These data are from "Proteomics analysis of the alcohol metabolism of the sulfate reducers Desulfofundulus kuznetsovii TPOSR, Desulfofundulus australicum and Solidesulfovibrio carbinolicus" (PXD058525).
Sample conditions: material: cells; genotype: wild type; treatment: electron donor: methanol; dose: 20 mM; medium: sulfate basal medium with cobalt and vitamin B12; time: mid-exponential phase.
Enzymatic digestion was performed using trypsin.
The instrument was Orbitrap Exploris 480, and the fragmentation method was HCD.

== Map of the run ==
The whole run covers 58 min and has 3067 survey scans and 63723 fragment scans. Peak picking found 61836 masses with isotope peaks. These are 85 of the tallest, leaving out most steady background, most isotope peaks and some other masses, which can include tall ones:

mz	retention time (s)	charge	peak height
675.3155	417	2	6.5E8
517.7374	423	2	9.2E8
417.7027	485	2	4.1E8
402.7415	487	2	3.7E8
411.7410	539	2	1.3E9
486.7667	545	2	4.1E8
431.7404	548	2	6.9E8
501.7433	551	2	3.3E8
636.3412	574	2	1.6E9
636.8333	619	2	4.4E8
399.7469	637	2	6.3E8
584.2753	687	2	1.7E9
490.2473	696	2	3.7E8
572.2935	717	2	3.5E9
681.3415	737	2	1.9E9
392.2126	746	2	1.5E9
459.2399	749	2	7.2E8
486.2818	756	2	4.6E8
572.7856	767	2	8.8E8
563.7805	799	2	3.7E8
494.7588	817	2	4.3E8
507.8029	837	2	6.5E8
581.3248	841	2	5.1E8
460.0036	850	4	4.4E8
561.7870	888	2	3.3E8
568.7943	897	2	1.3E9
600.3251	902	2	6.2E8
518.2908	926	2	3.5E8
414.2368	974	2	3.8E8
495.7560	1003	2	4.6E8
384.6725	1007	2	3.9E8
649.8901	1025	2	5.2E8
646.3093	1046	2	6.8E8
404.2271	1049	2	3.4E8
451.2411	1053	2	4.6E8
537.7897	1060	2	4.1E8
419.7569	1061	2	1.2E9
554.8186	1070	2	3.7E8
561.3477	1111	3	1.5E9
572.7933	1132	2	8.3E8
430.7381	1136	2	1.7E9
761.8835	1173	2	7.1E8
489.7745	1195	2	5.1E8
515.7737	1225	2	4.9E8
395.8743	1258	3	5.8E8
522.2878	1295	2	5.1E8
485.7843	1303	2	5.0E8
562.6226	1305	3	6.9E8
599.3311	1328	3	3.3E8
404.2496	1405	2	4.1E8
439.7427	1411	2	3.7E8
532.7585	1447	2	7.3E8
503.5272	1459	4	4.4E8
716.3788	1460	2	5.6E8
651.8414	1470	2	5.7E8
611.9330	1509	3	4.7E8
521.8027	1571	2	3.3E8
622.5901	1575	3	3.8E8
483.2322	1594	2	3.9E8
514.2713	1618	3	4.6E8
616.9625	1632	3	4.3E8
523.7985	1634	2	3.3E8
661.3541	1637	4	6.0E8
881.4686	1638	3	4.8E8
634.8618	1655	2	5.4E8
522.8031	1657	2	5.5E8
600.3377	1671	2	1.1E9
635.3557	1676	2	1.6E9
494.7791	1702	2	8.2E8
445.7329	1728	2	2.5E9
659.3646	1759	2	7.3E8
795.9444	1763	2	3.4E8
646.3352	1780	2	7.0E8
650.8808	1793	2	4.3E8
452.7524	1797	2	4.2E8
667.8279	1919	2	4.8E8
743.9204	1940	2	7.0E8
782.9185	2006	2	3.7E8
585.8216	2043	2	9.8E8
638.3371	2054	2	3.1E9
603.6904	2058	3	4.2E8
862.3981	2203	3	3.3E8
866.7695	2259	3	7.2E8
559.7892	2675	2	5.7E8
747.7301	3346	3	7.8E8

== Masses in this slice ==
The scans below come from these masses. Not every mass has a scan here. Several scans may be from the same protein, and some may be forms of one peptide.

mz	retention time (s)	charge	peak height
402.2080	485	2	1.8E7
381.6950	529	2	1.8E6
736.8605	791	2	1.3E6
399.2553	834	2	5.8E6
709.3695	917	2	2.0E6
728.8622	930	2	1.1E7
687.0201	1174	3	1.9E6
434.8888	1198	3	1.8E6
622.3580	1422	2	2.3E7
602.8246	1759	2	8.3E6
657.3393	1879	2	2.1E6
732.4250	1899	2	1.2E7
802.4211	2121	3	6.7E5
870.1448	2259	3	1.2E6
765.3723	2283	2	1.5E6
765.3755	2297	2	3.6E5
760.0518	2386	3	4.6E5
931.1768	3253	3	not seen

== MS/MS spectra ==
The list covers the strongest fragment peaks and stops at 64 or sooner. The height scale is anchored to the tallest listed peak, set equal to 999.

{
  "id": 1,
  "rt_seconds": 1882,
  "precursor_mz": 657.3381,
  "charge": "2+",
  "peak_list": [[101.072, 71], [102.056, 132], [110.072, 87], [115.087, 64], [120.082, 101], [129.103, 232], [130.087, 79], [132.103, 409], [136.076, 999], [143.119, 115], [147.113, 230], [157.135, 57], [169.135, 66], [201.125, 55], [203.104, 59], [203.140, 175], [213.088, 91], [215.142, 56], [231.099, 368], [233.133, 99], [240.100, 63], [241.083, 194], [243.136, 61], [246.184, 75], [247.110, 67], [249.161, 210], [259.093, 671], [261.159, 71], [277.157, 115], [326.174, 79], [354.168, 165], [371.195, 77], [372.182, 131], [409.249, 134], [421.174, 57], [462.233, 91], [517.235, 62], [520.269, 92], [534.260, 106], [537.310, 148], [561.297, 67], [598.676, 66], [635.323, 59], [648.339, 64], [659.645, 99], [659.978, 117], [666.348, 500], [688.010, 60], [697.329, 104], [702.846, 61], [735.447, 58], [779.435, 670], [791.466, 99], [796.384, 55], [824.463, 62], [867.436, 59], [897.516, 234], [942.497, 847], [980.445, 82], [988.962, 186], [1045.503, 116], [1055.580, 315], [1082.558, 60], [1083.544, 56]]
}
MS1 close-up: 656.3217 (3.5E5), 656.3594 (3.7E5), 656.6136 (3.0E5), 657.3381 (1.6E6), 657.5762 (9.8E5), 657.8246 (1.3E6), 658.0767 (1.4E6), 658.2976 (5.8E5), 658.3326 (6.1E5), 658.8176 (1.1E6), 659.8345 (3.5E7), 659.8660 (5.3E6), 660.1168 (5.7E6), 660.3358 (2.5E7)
Proposed peptide: EEIYLEQYVK
Probability: 0.99
From: Glutamine synthetase type III (C3Y92_15645, A0A4P6HNE3, Solidesulfovibrio carbinolicus)
Fragment annotation: 147.113 = y1 | 246.184 = y2 | 409.249 = y3 | 537.310 = y4 | 666.348 = y5 | 779.435 = y6 | 942.497 = y7 | 1055.580 = y8 | 259.093 = b2 | 372.182 = b3 | 129.103 = y1-H2O | 130.087 = y1-NH3 | 241.083 = b2-H2O | 354.168 = b3-H2O | 517.235 = b4-H2O | 102.056 = a1 | 231.099 = a2 | 648.339 = prec-H2O++ | 215.142 = internal EI-CO | 243.136 = internal EI | 249.161 = internal IY-CO | 277.157 = internal IY | 371.195 = internal LEQ | 421.174 = internal EQY | 534.260 = internal YLEQ | 101.072 = imm Q | 136.076 = imm Y

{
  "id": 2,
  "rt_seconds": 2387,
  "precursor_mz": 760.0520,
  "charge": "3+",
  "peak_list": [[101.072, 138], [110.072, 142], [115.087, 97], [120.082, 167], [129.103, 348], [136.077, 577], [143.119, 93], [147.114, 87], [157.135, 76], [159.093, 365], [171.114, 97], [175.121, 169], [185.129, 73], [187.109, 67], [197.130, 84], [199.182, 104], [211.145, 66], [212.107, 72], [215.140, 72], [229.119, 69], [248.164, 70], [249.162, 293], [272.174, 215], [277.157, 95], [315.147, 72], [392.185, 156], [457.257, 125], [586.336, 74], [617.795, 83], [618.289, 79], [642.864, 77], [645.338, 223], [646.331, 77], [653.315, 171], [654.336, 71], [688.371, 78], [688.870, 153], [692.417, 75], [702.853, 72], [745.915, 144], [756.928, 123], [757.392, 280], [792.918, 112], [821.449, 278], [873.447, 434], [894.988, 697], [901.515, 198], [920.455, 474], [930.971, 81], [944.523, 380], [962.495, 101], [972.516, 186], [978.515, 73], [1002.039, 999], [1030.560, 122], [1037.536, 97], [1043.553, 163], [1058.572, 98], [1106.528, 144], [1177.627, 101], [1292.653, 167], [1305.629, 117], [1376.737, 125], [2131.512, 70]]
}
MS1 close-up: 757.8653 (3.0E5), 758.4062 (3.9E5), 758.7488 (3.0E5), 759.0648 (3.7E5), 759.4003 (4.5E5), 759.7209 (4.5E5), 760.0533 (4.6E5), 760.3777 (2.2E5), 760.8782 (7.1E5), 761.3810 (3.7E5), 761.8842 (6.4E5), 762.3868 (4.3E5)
Proposed peptide: RVDIASDYWQAVLDSTGQPR selected as M+1
Probability: 0.99
From: Diphosphate--fructose-6-phosphate 1-phosphotransferase (C3Y92_03630, A0A4P6HGY6, Solidesulfovibrio carbinolicus)
Fragment annotation: 175.121 = y1 | 272.174 = y2 | 457.257 = y4 | 645.338 = y6 | 873.447 = y8 | 972.516 = y9 | 1043.553 = y10 | 757.392 = b7 | 920.455 = b8 | 1106.528 = b9 | 617.795 = b10++ | 1305.629 = b11 | 653.315 = b11++ | 702.853 = b12++ | 120.082 = b2-NH3++ | 101.072 = imm Q | 136.077 = imm Y | 159.093 = imm W

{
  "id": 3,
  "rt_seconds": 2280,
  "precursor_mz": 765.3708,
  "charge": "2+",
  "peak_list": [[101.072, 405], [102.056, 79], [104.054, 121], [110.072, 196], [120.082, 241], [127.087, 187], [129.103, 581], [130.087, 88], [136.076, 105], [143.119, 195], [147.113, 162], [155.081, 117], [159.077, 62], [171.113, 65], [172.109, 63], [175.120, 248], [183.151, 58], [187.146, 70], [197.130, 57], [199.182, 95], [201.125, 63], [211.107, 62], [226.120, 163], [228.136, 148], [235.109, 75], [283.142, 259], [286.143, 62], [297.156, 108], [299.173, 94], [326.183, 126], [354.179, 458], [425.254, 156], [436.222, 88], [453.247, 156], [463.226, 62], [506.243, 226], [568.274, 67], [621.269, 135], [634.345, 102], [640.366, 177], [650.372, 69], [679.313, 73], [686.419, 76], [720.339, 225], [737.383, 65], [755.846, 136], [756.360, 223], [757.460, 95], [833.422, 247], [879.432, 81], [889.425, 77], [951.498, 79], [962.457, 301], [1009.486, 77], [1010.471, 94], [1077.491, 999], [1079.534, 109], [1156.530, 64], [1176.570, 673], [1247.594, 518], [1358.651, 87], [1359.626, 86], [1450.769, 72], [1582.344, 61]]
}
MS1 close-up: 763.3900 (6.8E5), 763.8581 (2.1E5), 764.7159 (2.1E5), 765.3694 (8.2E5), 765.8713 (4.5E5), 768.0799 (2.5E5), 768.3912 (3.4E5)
Proposed peptide: GPQAVDEIVDAMER
Probability: 0.99
From: Diphosphate--fructose-6-phosphate 1-phosphotransferase (C3Y92_03630, A0A4P6HGY6, Solidesulfovibrio carbinolicus)
Fragment annotation: 175.120 = y1 | 506.243 = y4 | 621.269 = y5 | 720.339 = y6 | 833.422 = y7 | 962.457 = y8 | 1077.491 = y9 | 1176.570 = y10 | 1247.594 = y11 | 155.081 = b2 | 283.142 = b3 | 354.179 = b4 | 453.247 = b5 | 568.274 = b6 | 436.222 = b5-NH3 | 679.313 = b7-H2O | 127.087 = a2 | 326.183 = a4 | 425.254 = a5 | 756.360 = prec-H2O++ | 143.119 = internal AV-CO | 171.113 = internal AV | 226.120 = internal PQ | 286.143 = internal AVD | 297.156 = internal PQA | 299.173 = internal QAV | 101.072 = imm Q | 102.056 = imm E | 104.054 = imm M

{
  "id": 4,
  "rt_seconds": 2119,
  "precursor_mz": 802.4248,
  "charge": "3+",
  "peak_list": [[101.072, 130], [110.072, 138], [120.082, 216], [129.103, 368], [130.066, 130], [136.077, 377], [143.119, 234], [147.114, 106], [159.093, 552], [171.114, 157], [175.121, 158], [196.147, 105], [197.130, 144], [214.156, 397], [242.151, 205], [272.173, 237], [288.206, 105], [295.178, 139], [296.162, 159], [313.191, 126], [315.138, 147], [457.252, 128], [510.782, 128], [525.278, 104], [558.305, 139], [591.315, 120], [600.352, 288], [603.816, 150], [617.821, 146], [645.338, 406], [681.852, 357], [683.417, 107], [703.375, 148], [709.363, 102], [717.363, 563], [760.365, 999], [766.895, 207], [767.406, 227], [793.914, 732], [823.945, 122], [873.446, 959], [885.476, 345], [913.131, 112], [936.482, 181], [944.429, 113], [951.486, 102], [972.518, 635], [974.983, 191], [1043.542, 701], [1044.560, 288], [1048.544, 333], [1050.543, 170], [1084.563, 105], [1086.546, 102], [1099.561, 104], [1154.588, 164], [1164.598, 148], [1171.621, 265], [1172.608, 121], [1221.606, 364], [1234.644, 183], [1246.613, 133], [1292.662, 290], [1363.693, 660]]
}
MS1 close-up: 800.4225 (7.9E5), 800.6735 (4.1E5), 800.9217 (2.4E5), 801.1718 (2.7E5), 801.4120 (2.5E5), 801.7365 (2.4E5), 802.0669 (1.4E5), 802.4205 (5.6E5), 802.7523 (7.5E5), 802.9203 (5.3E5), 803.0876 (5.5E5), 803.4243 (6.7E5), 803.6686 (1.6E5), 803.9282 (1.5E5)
Proposed peptide: KRVDIASDYWQAVLDSTGQPR
Probability: 0.90
From: Diphosphate--fructose-6-phosphate 1-phosphotransferase (C3Y92_03630, A0A4P6HGY6, Solidesulfovibrio carbinolicus)
Fragment annotation: 175.121 = y1 | 272.173 = y2 | 457.252 = y4 | 558.305 = y5 | 645.338 = y6 | 760.365 = y7 | 873.446 = y8 | 972.518 = y9 | 1043.542 = y10 | 1171.621 = y11 | 683.417 = b6 | 885.476 = b8 | 1048.544 = b9 | 1234.644 = b10 | 617.821 = b10++ | 681.852 = b11++ | 717.363 = b12++ | 766.895 = b13++ | 974.983 = b17++ | 1154.588 = y11-NH3 | 143.119 = internal AV-CO | 171.114 = internal AV | 101.072 = imm Q | 136.077 = imm Y | 159.093 = imm W
Likely interfering peptide: QIAAGDLDEAYAVLR, charge 2, m/z 802.93; its peaks: 242.151 = b2 | 288.206 = y2 | 313.191 = b3 | 936.482 = y8 | 1164.598 = y10 | 1292.662 = y12 | 1363.693 = y13

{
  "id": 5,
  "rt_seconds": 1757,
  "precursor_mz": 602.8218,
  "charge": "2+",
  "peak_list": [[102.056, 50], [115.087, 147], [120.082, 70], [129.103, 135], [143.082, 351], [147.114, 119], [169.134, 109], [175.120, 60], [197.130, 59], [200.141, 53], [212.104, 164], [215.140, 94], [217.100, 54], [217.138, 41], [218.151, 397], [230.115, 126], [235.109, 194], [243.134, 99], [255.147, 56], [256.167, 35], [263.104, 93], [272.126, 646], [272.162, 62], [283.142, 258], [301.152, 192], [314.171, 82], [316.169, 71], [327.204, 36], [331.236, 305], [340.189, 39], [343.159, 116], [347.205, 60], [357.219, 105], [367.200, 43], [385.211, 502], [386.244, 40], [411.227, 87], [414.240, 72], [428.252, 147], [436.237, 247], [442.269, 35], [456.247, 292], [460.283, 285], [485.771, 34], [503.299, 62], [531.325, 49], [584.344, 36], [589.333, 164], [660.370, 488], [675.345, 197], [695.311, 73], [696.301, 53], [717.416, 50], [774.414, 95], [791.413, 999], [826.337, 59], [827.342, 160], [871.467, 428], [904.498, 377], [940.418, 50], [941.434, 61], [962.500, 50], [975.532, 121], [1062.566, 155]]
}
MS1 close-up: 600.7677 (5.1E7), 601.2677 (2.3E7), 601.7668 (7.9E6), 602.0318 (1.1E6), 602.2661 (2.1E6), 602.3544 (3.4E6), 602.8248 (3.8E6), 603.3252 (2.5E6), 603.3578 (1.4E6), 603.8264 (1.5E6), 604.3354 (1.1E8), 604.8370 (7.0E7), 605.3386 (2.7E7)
Proposed peptide: AASAIMAEITAR
Probability: 0.99
From: Diphosphate--fructose-6-phosphate 1-phosphotransferase (C3Y92_03630, A0A4P6HGY6, Solidesulfovibrio carbinolicus)
Fragment annotation: 175.120 = y1 | 347.205 = y3 | 589.333 = y5 | 660.370 = y6 | 791.413 = y7 | 904.498 = y8 | 975.532 = y9 | 1062.566 = y10 | 143.082 = b2 | 230.115 = b3 | 301.152 = b4 | 414.240 = b5 | 212.104 = b3-H2O | 283.142 = b4-H2O | 115.087 = a2 | 386.244 = a5 | 197.130 = internal IT-H2O | 215.140 = internal IT | 243.134 = internal EI | 272.162 = internal SAI | 314.171 = internal AEI | 316.169 = internal AIM | 102.056 = imm E

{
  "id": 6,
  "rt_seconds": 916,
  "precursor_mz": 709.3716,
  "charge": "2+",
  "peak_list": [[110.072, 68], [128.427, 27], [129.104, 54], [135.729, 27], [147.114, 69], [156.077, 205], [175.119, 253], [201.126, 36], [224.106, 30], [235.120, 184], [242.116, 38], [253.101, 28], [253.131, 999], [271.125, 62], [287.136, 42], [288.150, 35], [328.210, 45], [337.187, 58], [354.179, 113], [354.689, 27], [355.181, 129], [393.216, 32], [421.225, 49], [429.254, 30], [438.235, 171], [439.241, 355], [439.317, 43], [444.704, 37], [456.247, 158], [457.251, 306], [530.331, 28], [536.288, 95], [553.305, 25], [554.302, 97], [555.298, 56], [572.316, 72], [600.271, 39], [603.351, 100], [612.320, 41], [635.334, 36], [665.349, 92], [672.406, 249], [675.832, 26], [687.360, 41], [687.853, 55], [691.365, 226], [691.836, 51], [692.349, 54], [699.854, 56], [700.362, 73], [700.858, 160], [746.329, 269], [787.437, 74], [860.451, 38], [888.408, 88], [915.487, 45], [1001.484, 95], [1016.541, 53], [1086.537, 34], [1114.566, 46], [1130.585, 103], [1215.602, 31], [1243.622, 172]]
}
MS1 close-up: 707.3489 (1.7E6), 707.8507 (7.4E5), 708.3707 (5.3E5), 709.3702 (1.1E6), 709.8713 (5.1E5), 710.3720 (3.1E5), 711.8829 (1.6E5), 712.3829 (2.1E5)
Proposed peptide: MRNTQDAALIER
Probability: 0.99
From: Diphosphate--fructose-6-phosphate 1-phosphotransferase (C3Y92_03630, A0A4P6HGY6, Solidesulfovibrio carbinolicus)
Fragment annotation: 175.119 = y1 | 530.331 = y4 | 672.406 = y6 | 787.437 = y7 | 915.487 = y8 | 1016.541 = y9 | 1130.585 = y10 | 288.150 = b2 | 746.329 = b6 | 888.408 = b8 | 444.704 = b8++ | 1001.484 = b9 | 1114.566 = b10 | 1243.622 = b11 | 287.136 = y2-NH3 | 635.334 = y11-NH3++ | 271.125 = b2-NH3 | 700.362 = prec-H2O++ | 700.858 = prec-NH3++

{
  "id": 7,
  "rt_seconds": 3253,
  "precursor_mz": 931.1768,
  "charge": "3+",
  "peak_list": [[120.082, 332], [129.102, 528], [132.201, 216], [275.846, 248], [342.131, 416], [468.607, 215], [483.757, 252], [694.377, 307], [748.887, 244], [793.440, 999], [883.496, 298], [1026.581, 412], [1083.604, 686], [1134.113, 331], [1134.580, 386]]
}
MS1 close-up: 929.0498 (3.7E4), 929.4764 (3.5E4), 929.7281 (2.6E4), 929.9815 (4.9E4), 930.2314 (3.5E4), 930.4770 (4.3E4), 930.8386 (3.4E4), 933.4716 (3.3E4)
Proposed peptide: HVNMVLVPEDLFALEGPGGVLDVLEK selected as M+1
Probability: 0.60
From: Diphosphate--fructose-6-phosphate 1-phosphotransferase (C3Y92_03630, A0A4P6HGY6, Solidesulfovibrio carbinolicus), if the peptide is right
Fragment annotation: 1026.581 = y10 | 1083.604 = y11 | 694.377 = b6 | 793.440 = b7 | 1134.580 = b10 | 129.102 = y1-H2O | 342.131 = internal PED | 120.082 = imm F

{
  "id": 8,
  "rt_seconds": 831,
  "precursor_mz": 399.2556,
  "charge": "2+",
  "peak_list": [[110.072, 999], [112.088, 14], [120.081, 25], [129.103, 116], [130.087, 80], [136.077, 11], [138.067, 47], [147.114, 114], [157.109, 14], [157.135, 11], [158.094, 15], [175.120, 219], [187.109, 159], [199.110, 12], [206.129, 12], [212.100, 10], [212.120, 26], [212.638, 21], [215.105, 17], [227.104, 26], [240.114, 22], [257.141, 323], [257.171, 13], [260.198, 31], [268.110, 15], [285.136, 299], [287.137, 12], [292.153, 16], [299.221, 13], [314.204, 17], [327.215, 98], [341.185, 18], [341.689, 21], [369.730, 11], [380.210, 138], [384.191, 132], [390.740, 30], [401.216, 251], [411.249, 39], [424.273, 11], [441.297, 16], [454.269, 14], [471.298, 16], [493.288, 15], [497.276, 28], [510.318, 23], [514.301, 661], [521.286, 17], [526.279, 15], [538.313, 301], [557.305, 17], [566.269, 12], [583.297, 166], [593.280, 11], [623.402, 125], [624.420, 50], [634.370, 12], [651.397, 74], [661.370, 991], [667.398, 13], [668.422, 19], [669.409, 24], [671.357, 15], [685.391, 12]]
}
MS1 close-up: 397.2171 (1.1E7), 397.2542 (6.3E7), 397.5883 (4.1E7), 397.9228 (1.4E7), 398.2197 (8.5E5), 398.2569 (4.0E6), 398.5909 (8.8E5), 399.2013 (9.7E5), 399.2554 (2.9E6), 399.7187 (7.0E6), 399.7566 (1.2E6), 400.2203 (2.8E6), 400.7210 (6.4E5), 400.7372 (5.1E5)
Proposed peptide: RGLPNLK
Probability: 0.90
From: Glutamine synthetase type III (C3Y92_15645, A0A4P6HNE3, Solidesulfovibrio carbinolicus)
Fragment annotation: 147.114 = y1 | 260.198 = y2 | 471.298 = y4 | 327.215 = b3 | 424.273 = b4 | 212.638 = b4++ | 538.313 = b5 | 651.397 = b6 | 129.103 = y1-H2O | 130.087 = y1-NH3 | 454.269 = y4-NH3 | 521.286 = b5-NH3 | 634.370 = b6-NH3 | 299.221 = a3 | 510.318 = a5 | 623.402 = a6 | 390.740 = prec-NH3++ | 112.088 = imm R-NH3

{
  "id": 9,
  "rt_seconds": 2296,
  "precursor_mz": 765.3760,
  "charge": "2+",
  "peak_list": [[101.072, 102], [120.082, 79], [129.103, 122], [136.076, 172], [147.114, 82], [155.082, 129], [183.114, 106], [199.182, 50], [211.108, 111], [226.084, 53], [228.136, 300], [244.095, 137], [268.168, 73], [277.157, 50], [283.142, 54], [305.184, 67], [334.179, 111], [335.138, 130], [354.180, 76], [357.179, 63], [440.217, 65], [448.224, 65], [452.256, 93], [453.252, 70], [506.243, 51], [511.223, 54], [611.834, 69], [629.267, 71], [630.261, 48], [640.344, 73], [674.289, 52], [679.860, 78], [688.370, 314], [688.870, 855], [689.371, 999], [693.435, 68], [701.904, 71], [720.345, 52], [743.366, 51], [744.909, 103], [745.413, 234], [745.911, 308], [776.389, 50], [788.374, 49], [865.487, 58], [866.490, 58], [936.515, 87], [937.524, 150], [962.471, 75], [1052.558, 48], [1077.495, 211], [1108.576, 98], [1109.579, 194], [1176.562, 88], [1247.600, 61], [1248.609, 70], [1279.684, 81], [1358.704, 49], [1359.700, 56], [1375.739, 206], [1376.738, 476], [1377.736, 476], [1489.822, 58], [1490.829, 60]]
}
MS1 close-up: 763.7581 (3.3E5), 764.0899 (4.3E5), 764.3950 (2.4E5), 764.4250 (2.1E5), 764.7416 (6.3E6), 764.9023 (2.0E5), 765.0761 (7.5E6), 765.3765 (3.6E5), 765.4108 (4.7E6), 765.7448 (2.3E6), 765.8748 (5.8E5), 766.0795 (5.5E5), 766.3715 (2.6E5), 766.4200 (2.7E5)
The same precursor as scan 3 and at about the same time. Recurring here: scan 3's b4, b5, y4, y6, y8, y9, y10 and y11.
Proposed peptide: GPQAVDEIVDAMER
Probability: 0.90
From: Diphosphate--fructose-6-phosphate 1-phosphotransferase (C3Y92_03630, A0A4P6HGY6, Solidesulfovibrio carbinolicus)
Fragment annotation: 506.243 = y4 | 720.345 = y6 | 962.471 = y8 | 1077.495 = y9 | 1176.562 = y10 | 1247.600 = y11 | 155.082 = b2 | 283.142 = b3 | 354.180 = b4 | 453.252 = b5 | 101.072 = imm Q | 1248.609 = y11 isotope
Likely interfering peptide: LNENGYILPGLGDAGDKIFGTK, charge 3, m/z 764.74; its peaks: 147.114 = y1 | 228.136 = b2 | 305.184 = y3 | 357.179 = b3 | 452.256 = y4 | 693.435 = y6 | 865.487 = y8 | 1108.576 = y11 | 1375.739 = y14

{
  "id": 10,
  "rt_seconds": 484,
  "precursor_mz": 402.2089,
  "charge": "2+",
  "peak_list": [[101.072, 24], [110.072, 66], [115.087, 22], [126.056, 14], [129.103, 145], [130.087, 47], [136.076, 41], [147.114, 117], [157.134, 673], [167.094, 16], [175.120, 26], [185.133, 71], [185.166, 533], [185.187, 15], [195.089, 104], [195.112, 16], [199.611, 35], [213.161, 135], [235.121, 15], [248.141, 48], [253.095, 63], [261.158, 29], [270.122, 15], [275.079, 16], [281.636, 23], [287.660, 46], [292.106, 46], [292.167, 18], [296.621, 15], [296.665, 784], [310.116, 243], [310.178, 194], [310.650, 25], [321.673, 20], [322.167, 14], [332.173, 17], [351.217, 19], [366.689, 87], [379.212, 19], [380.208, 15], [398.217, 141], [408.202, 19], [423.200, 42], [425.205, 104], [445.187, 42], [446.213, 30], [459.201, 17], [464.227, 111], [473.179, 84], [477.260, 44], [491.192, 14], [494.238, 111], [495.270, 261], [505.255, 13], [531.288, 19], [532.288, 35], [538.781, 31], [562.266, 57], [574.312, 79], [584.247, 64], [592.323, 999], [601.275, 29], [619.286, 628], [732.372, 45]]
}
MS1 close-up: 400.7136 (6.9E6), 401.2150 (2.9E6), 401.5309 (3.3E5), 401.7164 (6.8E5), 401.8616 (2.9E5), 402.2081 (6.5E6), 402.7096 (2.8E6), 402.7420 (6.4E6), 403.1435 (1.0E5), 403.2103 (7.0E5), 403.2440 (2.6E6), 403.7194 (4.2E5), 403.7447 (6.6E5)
Proposed peptide: AIGHDYK
Probability: 0.99
From: Glutamine synthetase type III (C3Y92_15645, A0A4P6HNE3, Solidesulfovibrio carbinolicus)
Fragment annotation: 147.114 = y1 | 310.178 = y2 | 425.205 = y3 | 562.266 = y4 | 281.636 = y4++ | 619.286 = y5 | 732.372 = y6 | 366.689 = y6++ | 379.212 = b4 | 494.238 = b5 | 129.103 = y1-H2O | 130.087 = y1-NH3 | 292.167 = y2-H2O | 601.275 = y5-H2O | 157.134 = a2 | 351.217 = a4 | 310.116 = internal GHD | 423.200 = internal IGHD | 473.179 = internal GHDY | 110.072 = imm H | 136.076 = imm Y
Likely interfering peptide: LVPPHGGK, charge 2, m/z 402.74; its peaks: 213.161 = b2 | 261.158 = y3 | 398.217 = y4 | 495.270 = y5 | 592.323 = y6

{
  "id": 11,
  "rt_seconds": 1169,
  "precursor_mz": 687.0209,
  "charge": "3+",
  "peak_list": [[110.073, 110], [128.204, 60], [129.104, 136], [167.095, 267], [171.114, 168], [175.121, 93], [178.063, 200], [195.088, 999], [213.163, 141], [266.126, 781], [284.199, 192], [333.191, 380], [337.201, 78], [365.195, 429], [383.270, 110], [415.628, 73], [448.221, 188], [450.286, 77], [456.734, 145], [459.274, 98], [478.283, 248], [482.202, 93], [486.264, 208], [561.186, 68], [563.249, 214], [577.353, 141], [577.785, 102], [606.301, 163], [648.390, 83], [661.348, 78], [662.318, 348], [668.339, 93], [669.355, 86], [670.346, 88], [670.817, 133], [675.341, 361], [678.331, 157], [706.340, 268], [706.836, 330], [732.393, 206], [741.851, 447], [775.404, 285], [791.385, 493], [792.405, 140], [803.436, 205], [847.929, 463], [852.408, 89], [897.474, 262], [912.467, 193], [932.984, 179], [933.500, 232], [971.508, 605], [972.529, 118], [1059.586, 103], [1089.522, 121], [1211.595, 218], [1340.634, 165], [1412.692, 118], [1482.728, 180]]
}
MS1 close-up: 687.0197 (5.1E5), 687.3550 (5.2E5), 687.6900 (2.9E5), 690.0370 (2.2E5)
Proposed peptide: GHAVIVAAEGGGQHLVDDTGR
Probability: 0.99
From: Diphosphate--fructose-6-phosphate 1-phosphotransferase (C3Y92_03630, A0A4P6HGY6, Solidesulfovibrio carbinolicus)
Fragment annotation: 175.121 = y1 | 333.191 = y3 | 167.095 = y3++ | 448.221 = y4 | 563.249 = y5 | 662.318 = y6 | 775.404 = y7 | 912.467 = y8 | 456.734 = y8++ | 577.785 = y11++ | 1211.595 = y12 | 606.301 = y12++ | 1340.634 = y13 | 670.817 = y13++ | 706.340 = y14++ | 1482.728 = y15 | 741.851 = y15++ | 791.385 = y16++ | 847.929 = y17++ | 897.474 = y18++ | 932.984 = y19++ | 195.088 = b2 | 266.126 = b3 | 365.195 = b4 | 478.283 = b5 | 577.353 = b6 | 648.390 = b7 | 337.201 = a4 | 450.286 = a5 | 171.114 = internal AV | 213.163 = internal VI | 284.199 = internal AVI | 383.270 = internal AVIV | 110.073 = imm H | 706.836 = y14++ isotope

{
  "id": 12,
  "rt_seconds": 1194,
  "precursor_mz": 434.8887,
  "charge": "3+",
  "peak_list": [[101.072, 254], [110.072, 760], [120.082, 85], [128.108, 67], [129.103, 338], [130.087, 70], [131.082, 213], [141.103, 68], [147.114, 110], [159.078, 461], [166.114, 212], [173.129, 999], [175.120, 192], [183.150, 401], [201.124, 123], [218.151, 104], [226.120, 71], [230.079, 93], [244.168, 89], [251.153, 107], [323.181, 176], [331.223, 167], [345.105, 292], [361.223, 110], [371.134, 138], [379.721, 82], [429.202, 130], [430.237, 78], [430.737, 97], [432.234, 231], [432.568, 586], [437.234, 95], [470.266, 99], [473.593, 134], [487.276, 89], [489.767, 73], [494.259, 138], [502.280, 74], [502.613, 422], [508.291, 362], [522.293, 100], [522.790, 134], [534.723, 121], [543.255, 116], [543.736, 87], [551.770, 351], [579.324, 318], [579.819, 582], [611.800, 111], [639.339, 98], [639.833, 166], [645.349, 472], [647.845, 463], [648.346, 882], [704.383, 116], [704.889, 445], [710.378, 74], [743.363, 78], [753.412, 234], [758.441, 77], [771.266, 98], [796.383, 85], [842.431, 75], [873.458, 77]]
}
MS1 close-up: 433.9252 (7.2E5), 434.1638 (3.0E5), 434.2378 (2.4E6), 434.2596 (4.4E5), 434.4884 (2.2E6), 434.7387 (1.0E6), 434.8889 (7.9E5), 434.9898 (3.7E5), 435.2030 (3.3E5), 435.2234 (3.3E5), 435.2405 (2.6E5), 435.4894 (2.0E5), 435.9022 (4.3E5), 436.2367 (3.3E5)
Proposed peptide: TVDNDIHFVSR
Probability: 0.99
From: Diphosphate--fructose-6-phosphate 1-phosphotransferase (C3Y92_03630, A0A4P6HGY6, Solidesulfovibrio carbinolicus)
Fragment annotation: 175.120 = y1 | 361.223 = y3 | 508.291 = y4 | 645.349 = y5 | 323.181 = y5++ | 758.441 = y6 | 379.721 = y6++ | 873.458 = y7 | 437.234 = y7++ | 494.259 = y8++ | 551.770 = y9++ | 201.124 = b2 | 543.255 = y9-NH3++ | 173.129 = a2 | 345.105 = internal DND | 110.072 = imm H | 120.082 = imm F

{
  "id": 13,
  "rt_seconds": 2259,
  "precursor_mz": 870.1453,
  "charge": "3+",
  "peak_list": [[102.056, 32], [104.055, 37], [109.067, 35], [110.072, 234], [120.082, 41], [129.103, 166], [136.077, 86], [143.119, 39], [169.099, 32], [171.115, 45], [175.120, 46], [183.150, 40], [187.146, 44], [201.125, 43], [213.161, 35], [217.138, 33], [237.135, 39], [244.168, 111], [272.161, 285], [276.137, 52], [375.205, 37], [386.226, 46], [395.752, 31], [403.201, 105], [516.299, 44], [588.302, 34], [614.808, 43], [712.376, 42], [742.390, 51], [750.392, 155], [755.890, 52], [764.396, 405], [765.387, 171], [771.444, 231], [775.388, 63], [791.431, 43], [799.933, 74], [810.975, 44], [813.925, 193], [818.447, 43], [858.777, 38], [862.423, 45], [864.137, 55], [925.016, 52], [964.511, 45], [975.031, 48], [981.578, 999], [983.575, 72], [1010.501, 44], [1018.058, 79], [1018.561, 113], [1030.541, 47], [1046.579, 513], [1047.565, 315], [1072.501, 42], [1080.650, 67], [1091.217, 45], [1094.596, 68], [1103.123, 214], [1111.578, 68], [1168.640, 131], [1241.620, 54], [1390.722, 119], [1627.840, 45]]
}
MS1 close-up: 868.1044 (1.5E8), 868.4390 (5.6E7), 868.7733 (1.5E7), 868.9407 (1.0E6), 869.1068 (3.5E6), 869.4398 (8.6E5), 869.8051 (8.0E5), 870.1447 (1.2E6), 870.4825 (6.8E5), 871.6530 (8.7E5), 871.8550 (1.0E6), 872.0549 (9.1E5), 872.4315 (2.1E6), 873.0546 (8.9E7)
Proposed peptide: TGLMIGSVNDRFVHVPLPLVTGER selected as M+1
Probability: 0.90
From: Diphosphate--fructose-6-phosphate 1-phosphotransferase (C3Y92_03630, A0A4P6HGY6, Solidesulfovibrio carbinolicus)
Fragment annotation: 175.120 = y1 | 771.444 = y7 | 386.226 = y7++ | 981.578 = y9 | 1080.650 = y10 | 925.016 = y16++ | 1018.058 = y18++ | 1046.579 = y19++ | 1103.123 = y20++ | 1168.640 = y21++ | 272.161 = b3 | 403.201 = b4 | 516.299 = b5 | 1390.722 = b13 | 764.396 = b14++ | 813.925 = b15++ | 1094.596 = y20-NH3++ | 755.890 = b14-NH3++ | 244.168 = a3 | 864.137 = prec-NH3+++ | 143.119 = internal GL-CO | 171.115 = internal GL | 201.125 = internal VT | 213.161 = internal LV | 237.135 = internal VH | 102.056 = imm E | 104.055 = imm M | 110.072 = imm H | 120.082 = imm F | 1018.561 = y18++ isotope

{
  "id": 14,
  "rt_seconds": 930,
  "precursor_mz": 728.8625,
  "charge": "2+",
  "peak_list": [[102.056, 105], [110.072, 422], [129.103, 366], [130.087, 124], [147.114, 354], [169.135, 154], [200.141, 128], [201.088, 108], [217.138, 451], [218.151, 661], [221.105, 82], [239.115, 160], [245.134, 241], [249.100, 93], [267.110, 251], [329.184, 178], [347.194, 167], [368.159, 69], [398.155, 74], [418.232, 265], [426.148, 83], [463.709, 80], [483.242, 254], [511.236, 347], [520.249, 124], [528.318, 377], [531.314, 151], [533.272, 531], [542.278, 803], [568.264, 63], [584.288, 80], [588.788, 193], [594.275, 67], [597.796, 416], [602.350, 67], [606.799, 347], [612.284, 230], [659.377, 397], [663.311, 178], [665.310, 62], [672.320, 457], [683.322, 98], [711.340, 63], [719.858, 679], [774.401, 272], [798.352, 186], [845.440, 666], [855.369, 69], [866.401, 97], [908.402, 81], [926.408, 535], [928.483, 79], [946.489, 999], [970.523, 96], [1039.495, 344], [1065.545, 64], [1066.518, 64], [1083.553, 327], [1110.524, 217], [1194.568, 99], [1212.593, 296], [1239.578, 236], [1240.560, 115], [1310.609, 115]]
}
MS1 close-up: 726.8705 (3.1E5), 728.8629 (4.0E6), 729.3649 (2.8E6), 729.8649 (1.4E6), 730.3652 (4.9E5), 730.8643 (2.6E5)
Proposed peptide: IMEHTADGALAEAK
Probability: 0.99
From: Glutamine synthetase type III (C3Y92_15645, A0A4P6HNE3, Solidesulfovibrio carbinolicus)
Fragment annotation: 147.114 = y1 | 218.151 = y2 | 347.194 = y3 | 418.232 = y4 | 531.314 = y5 | 602.350 = y6 | 659.377 = y7 | 774.401 = y8 | 845.440 = y9 | 946.489 = y10 | 1083.553 = y11 | 542.278 = y11++ | 1212.593 = y12 | 606.799 = y12++ | 672.320 = y13++ | 245.134 = b2 | 511.236 = b4 | 612.284 = b5 | 683.322 = b6 | 798.352 = b7 | 855.369 = b8 | 926.408 = b9 | 463.709 = b9++ | 1039.495 = b10 | 520.249 = b10++ | 1110.524 = b11 | 1239.578 = b12 | 1310.609 = b13 | 129.103 = y1-H2O | 130.087 = y1-NH3 | 200.141 = y2-H2O | 329.184 = y3-H2O | 928.483 = y10-H2O | 1065.545 = y11-H2O | 1066.518 = y11-NH3 | 533.272 = y11-H2O++ | 597.796 = y12-H2O++ | 663.311 = y13-H2O++ | 594.275 = b5-H2O | 665.310 = b6-H2O | 908.402 = b9-H2O | 217.138 = a2 | 483.242 = a4 | 584.288 = a5 | 719.858 = prec-H2O++ | 201.088 = internal AE | 221.105 = internal HT-H2O | 239.115 = internal HT | 249.100 = internal EH-H2O | 267.110 = internal EH | 368.159 = internal EHT | 102.056 = imm E | 110.072 = imm H

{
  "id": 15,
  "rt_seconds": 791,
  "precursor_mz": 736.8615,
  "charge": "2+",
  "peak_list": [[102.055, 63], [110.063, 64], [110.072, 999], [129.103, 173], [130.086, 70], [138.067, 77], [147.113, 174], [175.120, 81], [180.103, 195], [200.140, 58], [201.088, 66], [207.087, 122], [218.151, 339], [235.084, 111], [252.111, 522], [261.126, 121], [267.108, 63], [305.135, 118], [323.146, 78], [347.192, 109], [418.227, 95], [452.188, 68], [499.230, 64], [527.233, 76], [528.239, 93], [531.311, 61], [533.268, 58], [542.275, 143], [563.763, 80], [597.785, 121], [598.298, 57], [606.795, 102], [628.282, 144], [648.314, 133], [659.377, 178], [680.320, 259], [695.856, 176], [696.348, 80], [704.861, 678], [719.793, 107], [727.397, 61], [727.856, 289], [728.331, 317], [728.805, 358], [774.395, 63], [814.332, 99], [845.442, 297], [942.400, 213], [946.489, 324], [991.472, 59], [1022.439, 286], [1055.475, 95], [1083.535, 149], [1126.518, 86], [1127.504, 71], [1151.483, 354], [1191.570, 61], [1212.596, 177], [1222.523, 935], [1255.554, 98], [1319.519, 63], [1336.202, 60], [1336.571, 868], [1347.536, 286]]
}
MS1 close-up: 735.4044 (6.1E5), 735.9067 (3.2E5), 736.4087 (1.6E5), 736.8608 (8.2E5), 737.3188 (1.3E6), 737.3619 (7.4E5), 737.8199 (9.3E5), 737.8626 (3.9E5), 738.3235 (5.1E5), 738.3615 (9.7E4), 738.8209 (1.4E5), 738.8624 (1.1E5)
Against scan 14, the neutral mass is about 16.00 Da heavier. The peaks in common include scan 14's y7, y8, y9, y10, y11, y11++, y12 and y12++. Shifted by that mass: scan 14's b2 to 261.126, b4 to 527.233, b5 to 628.282, b7 to 814.332, b9 to 942.400.
Proposed peptide: IM(+15.99)EHTADGALAEAK
Probability: 0.99
From: Glutamine synthetase type III (C3Y92_15645, A0A4P6HNE3, Solidesulfovibrio carbinolicus)
Fragment annotation: 147.113 = y1 | 218.151 = y2 | 347.192 = y3 | 418.227 = y4 | 531.311 = y5 | 659.377 = y7 | 774.395 = y8 | 845.442 = y9 | 946.489 = y10 | 1083.535 = y11 | 542.275 = y11++ | 1212.596 = y12 | 606.795 = y12++ | 680.320 = y13++ | 261.126 = b2 | 527.233 = b4 | 628.282 = b5 | 814.332 = b7 | 942.400 = b9 | 1055.475 = b10 | 528.239 = b10++ | 1126.518 = b11 | 563.763 = b11++ | 1255.554 = b12 | 129.103 = y1-H2O | 130.086 = y1-NH3 | 200.140 = y2-H2O | 533.268 = y11-H2O++ | 597.785 = y12-H2O++ | 648.314 = y13-CH4SO++ | 1191.570 = b12-CH4SO | 499.230 = a4 | 704.861 = prec-CH4SO++ | 727.856 = prec-H2O++ | 728.331 = prec-NH3++ | 201.088 = internal AE | 267.108 = internal EH | 102.055 = imm E | 110.072 = imm H

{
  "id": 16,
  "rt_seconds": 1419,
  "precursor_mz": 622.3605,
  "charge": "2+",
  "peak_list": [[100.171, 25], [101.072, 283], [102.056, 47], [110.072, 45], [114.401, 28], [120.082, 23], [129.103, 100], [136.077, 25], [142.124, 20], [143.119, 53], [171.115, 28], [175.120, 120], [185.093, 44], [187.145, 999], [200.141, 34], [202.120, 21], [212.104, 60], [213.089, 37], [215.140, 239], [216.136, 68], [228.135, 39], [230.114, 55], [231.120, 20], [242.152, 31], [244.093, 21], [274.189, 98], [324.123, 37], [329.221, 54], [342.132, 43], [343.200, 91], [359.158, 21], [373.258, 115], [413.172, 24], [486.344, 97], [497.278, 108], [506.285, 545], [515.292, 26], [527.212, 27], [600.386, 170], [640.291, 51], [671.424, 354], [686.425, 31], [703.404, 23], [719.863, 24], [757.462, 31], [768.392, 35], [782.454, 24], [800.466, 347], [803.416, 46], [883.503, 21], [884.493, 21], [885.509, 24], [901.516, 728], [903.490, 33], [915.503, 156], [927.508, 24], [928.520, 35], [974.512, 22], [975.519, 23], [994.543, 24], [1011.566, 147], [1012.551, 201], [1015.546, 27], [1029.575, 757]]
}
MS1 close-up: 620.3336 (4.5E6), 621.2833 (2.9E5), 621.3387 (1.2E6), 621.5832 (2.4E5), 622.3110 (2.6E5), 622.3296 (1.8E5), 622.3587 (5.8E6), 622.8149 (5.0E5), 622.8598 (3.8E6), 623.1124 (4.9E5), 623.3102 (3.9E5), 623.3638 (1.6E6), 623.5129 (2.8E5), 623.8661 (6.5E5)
Proposed peptide: TIQTEANLVVR
Probability: 0.99
From: Glutamine synthetase type III (C3Y92_15645, A0A4P6HNE3, Solidesulfovibrio carbinolicus)
Fragment annotation: 175.120 = y1 | 274.189 = y2 | 373.258 = y3 | 486.344 = y4 | 600.386 = y5 | 671.424 = y6 | 800.466 = y7 | 901.516 = y8 | 1029.575 = y9 | 515.292 = y9++ | 215.140 = b2 | 343.200 = b3 | 782.454 = y7-H2O | 883.503 = y8-H2O | 884.493 = y8-NH3 | 1011.566 = y9-H2O | 1012.551 = y9-NH3 | 506.285 = y9-H2O++ | 187.145 = a2 | 200.141 = internal NL-CO | 202.120 = internal QT-CO | 212.104 = internal QT-H2O | 228.135 = internal NL | 230.114 = internal QT | 242.152 = internal IQ | 359.158 = internal QTE | 101.072 = imm Q | 102.056 = imm E

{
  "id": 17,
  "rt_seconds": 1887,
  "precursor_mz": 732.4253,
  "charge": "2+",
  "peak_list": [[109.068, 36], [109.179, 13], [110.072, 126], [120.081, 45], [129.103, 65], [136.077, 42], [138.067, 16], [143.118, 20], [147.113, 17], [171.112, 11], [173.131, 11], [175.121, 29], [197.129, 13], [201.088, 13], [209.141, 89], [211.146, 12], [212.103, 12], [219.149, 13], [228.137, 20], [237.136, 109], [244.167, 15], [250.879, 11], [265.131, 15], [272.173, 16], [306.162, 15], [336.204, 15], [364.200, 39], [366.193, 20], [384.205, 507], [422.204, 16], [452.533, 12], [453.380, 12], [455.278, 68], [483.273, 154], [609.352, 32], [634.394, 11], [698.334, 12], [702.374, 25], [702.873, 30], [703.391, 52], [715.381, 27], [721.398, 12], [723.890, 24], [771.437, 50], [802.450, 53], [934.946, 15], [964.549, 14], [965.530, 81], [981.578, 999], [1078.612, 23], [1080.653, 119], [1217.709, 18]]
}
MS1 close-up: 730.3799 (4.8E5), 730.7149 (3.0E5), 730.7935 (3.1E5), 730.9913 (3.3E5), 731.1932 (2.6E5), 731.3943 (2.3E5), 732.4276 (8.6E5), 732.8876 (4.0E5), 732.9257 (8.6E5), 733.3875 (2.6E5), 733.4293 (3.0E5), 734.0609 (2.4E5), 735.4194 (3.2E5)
Proposed peptide: FVHVPLPLVTGER
Probability: 0.90
From: Diphosphate--fructose-6-phosphate 1-phosphotransferase (C3Y92_03630, A0A4P6HGY6, Solidesulfovibrio carbinolicus)
Fragment annotation: 175.121 = y1 | 771.437 = y7 | 981.578 = y9 | 1080.653 = y10 | 1217.709 = y11 | 609.352 = y11++ | 384.205 = b3 | 483.273 = b4 | 964.549 = y9-NH3 | 366.193 = b3-H2O | 219.149 = a2 | 455.278 = a4 | 197.129 = internal VP | 209.141 = internal VH-CO | 211.146 = internal PL | 237.136 = internal VH | 336.204 = internal VHV | 110.072 = imm H | 120.081 = imm F

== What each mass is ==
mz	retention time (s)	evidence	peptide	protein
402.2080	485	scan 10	AIGHDYK	Glutamine synthetase type III (A0A4P6HNE3)
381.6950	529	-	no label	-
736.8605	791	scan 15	IM(+15.99)EHTADGALAEAK	Glutamine synthetase type III (A0A4P6HNE3)
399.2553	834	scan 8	RGLPNLK	Glutamine synthetase type III (A0A4P6HNE3)
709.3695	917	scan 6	MRNTQDAALIER	Diphosphate--fructose-6-phosphate 1-phosphotransferase (A0A4P6HGY6)
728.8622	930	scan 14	IMEHTADGALAEAK	Glutamine synthetase type III (A0A4P6HNE3)
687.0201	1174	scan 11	GHAVIVAAEGGGQHLVDDTGR	Diphosphate--fructose-6-phosphate 1-phosphotransferase (A0A4P6HGY6)
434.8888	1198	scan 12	TVDNDIHFVSR	Diphosphate--fructose-6-phosphate 1-phosphotransferase (A0A4P6HGY6)
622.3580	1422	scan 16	TIQTEANLVVR	Glutamine synthetase type III (A0A4P6HNE3)
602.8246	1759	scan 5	AASAIMAEITAR	Diphosphate--fructose-6-phosphate 1-phosphotransferase (A0A4P6HGY6)
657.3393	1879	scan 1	EEIYLEQYVK	Glutamine synthetase type III (A0A4P6HNE3)
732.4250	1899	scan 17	FVHVPLPLVTGER	Diphosphate--fructose-6-phosphate 1-phosphotransferase (A0A4P6HGY6)
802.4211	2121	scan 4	KRVDIASDYWQAVLDSTGQPR	Diphosphate--fructose-6-phosphate 1-phosphotransferase (A0A4P6HGY6)
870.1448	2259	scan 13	TGLMIGSVNDRFVHVPLPLVTGER selected as M+1	Diphosphate--fructose-6-phosphate 1-phosphotransferase (A0A4P6HGY6)
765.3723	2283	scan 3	GPQAVDEIVDAMER	Diphosphate--fructose-6-phosphate 1-phosphotransferase (A0A4P6HGY6)
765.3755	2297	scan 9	GPQAVDEIVDAMER	Diphosphate--fructose-6-phosphate 1-phosphotransferase (A0A4P6HGY6)
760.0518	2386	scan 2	RVDIASDYWQAVLDSTGQPR selected as M+1	Diphosphate--fructose-6-phosphate 1-phosphotransferase (A0A4P6HGY6)
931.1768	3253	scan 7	HVNMVLVPEDLFALEGPGGVLDVLEK selected as M+1 (uncertain)	Diphosphate--fructose-6-phosphate 1-phosphotransferase (A0A4P6HGY6), if the peptide is right

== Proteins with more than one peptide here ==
- Scans 1, 8, 10, 14, 15 and 16: 5 peptides of Glutamine synthetase type III (C3Y92_15645, A0A4P6HNE3, Solidesulfovibrio carbinolicus). These scans cover residues 557-563, 596-616, 642-648 and 672-685 of its 726 residues.
- Scans 2, 3, 4, 5, 6, 9, 11, 12, 13 and 17: 9 peptides of Diphosphate--fructose-6-phosphate 1-phosphotransferase (C3Y92_03630, A0A4P6HGY6, Solidesulfovibrio carbinolicus). These scans cover residues 1-12, 155-168, 185-196, 208-218, 301-321 and 392-436 of its 442 residues. Scan 7 may belong here too.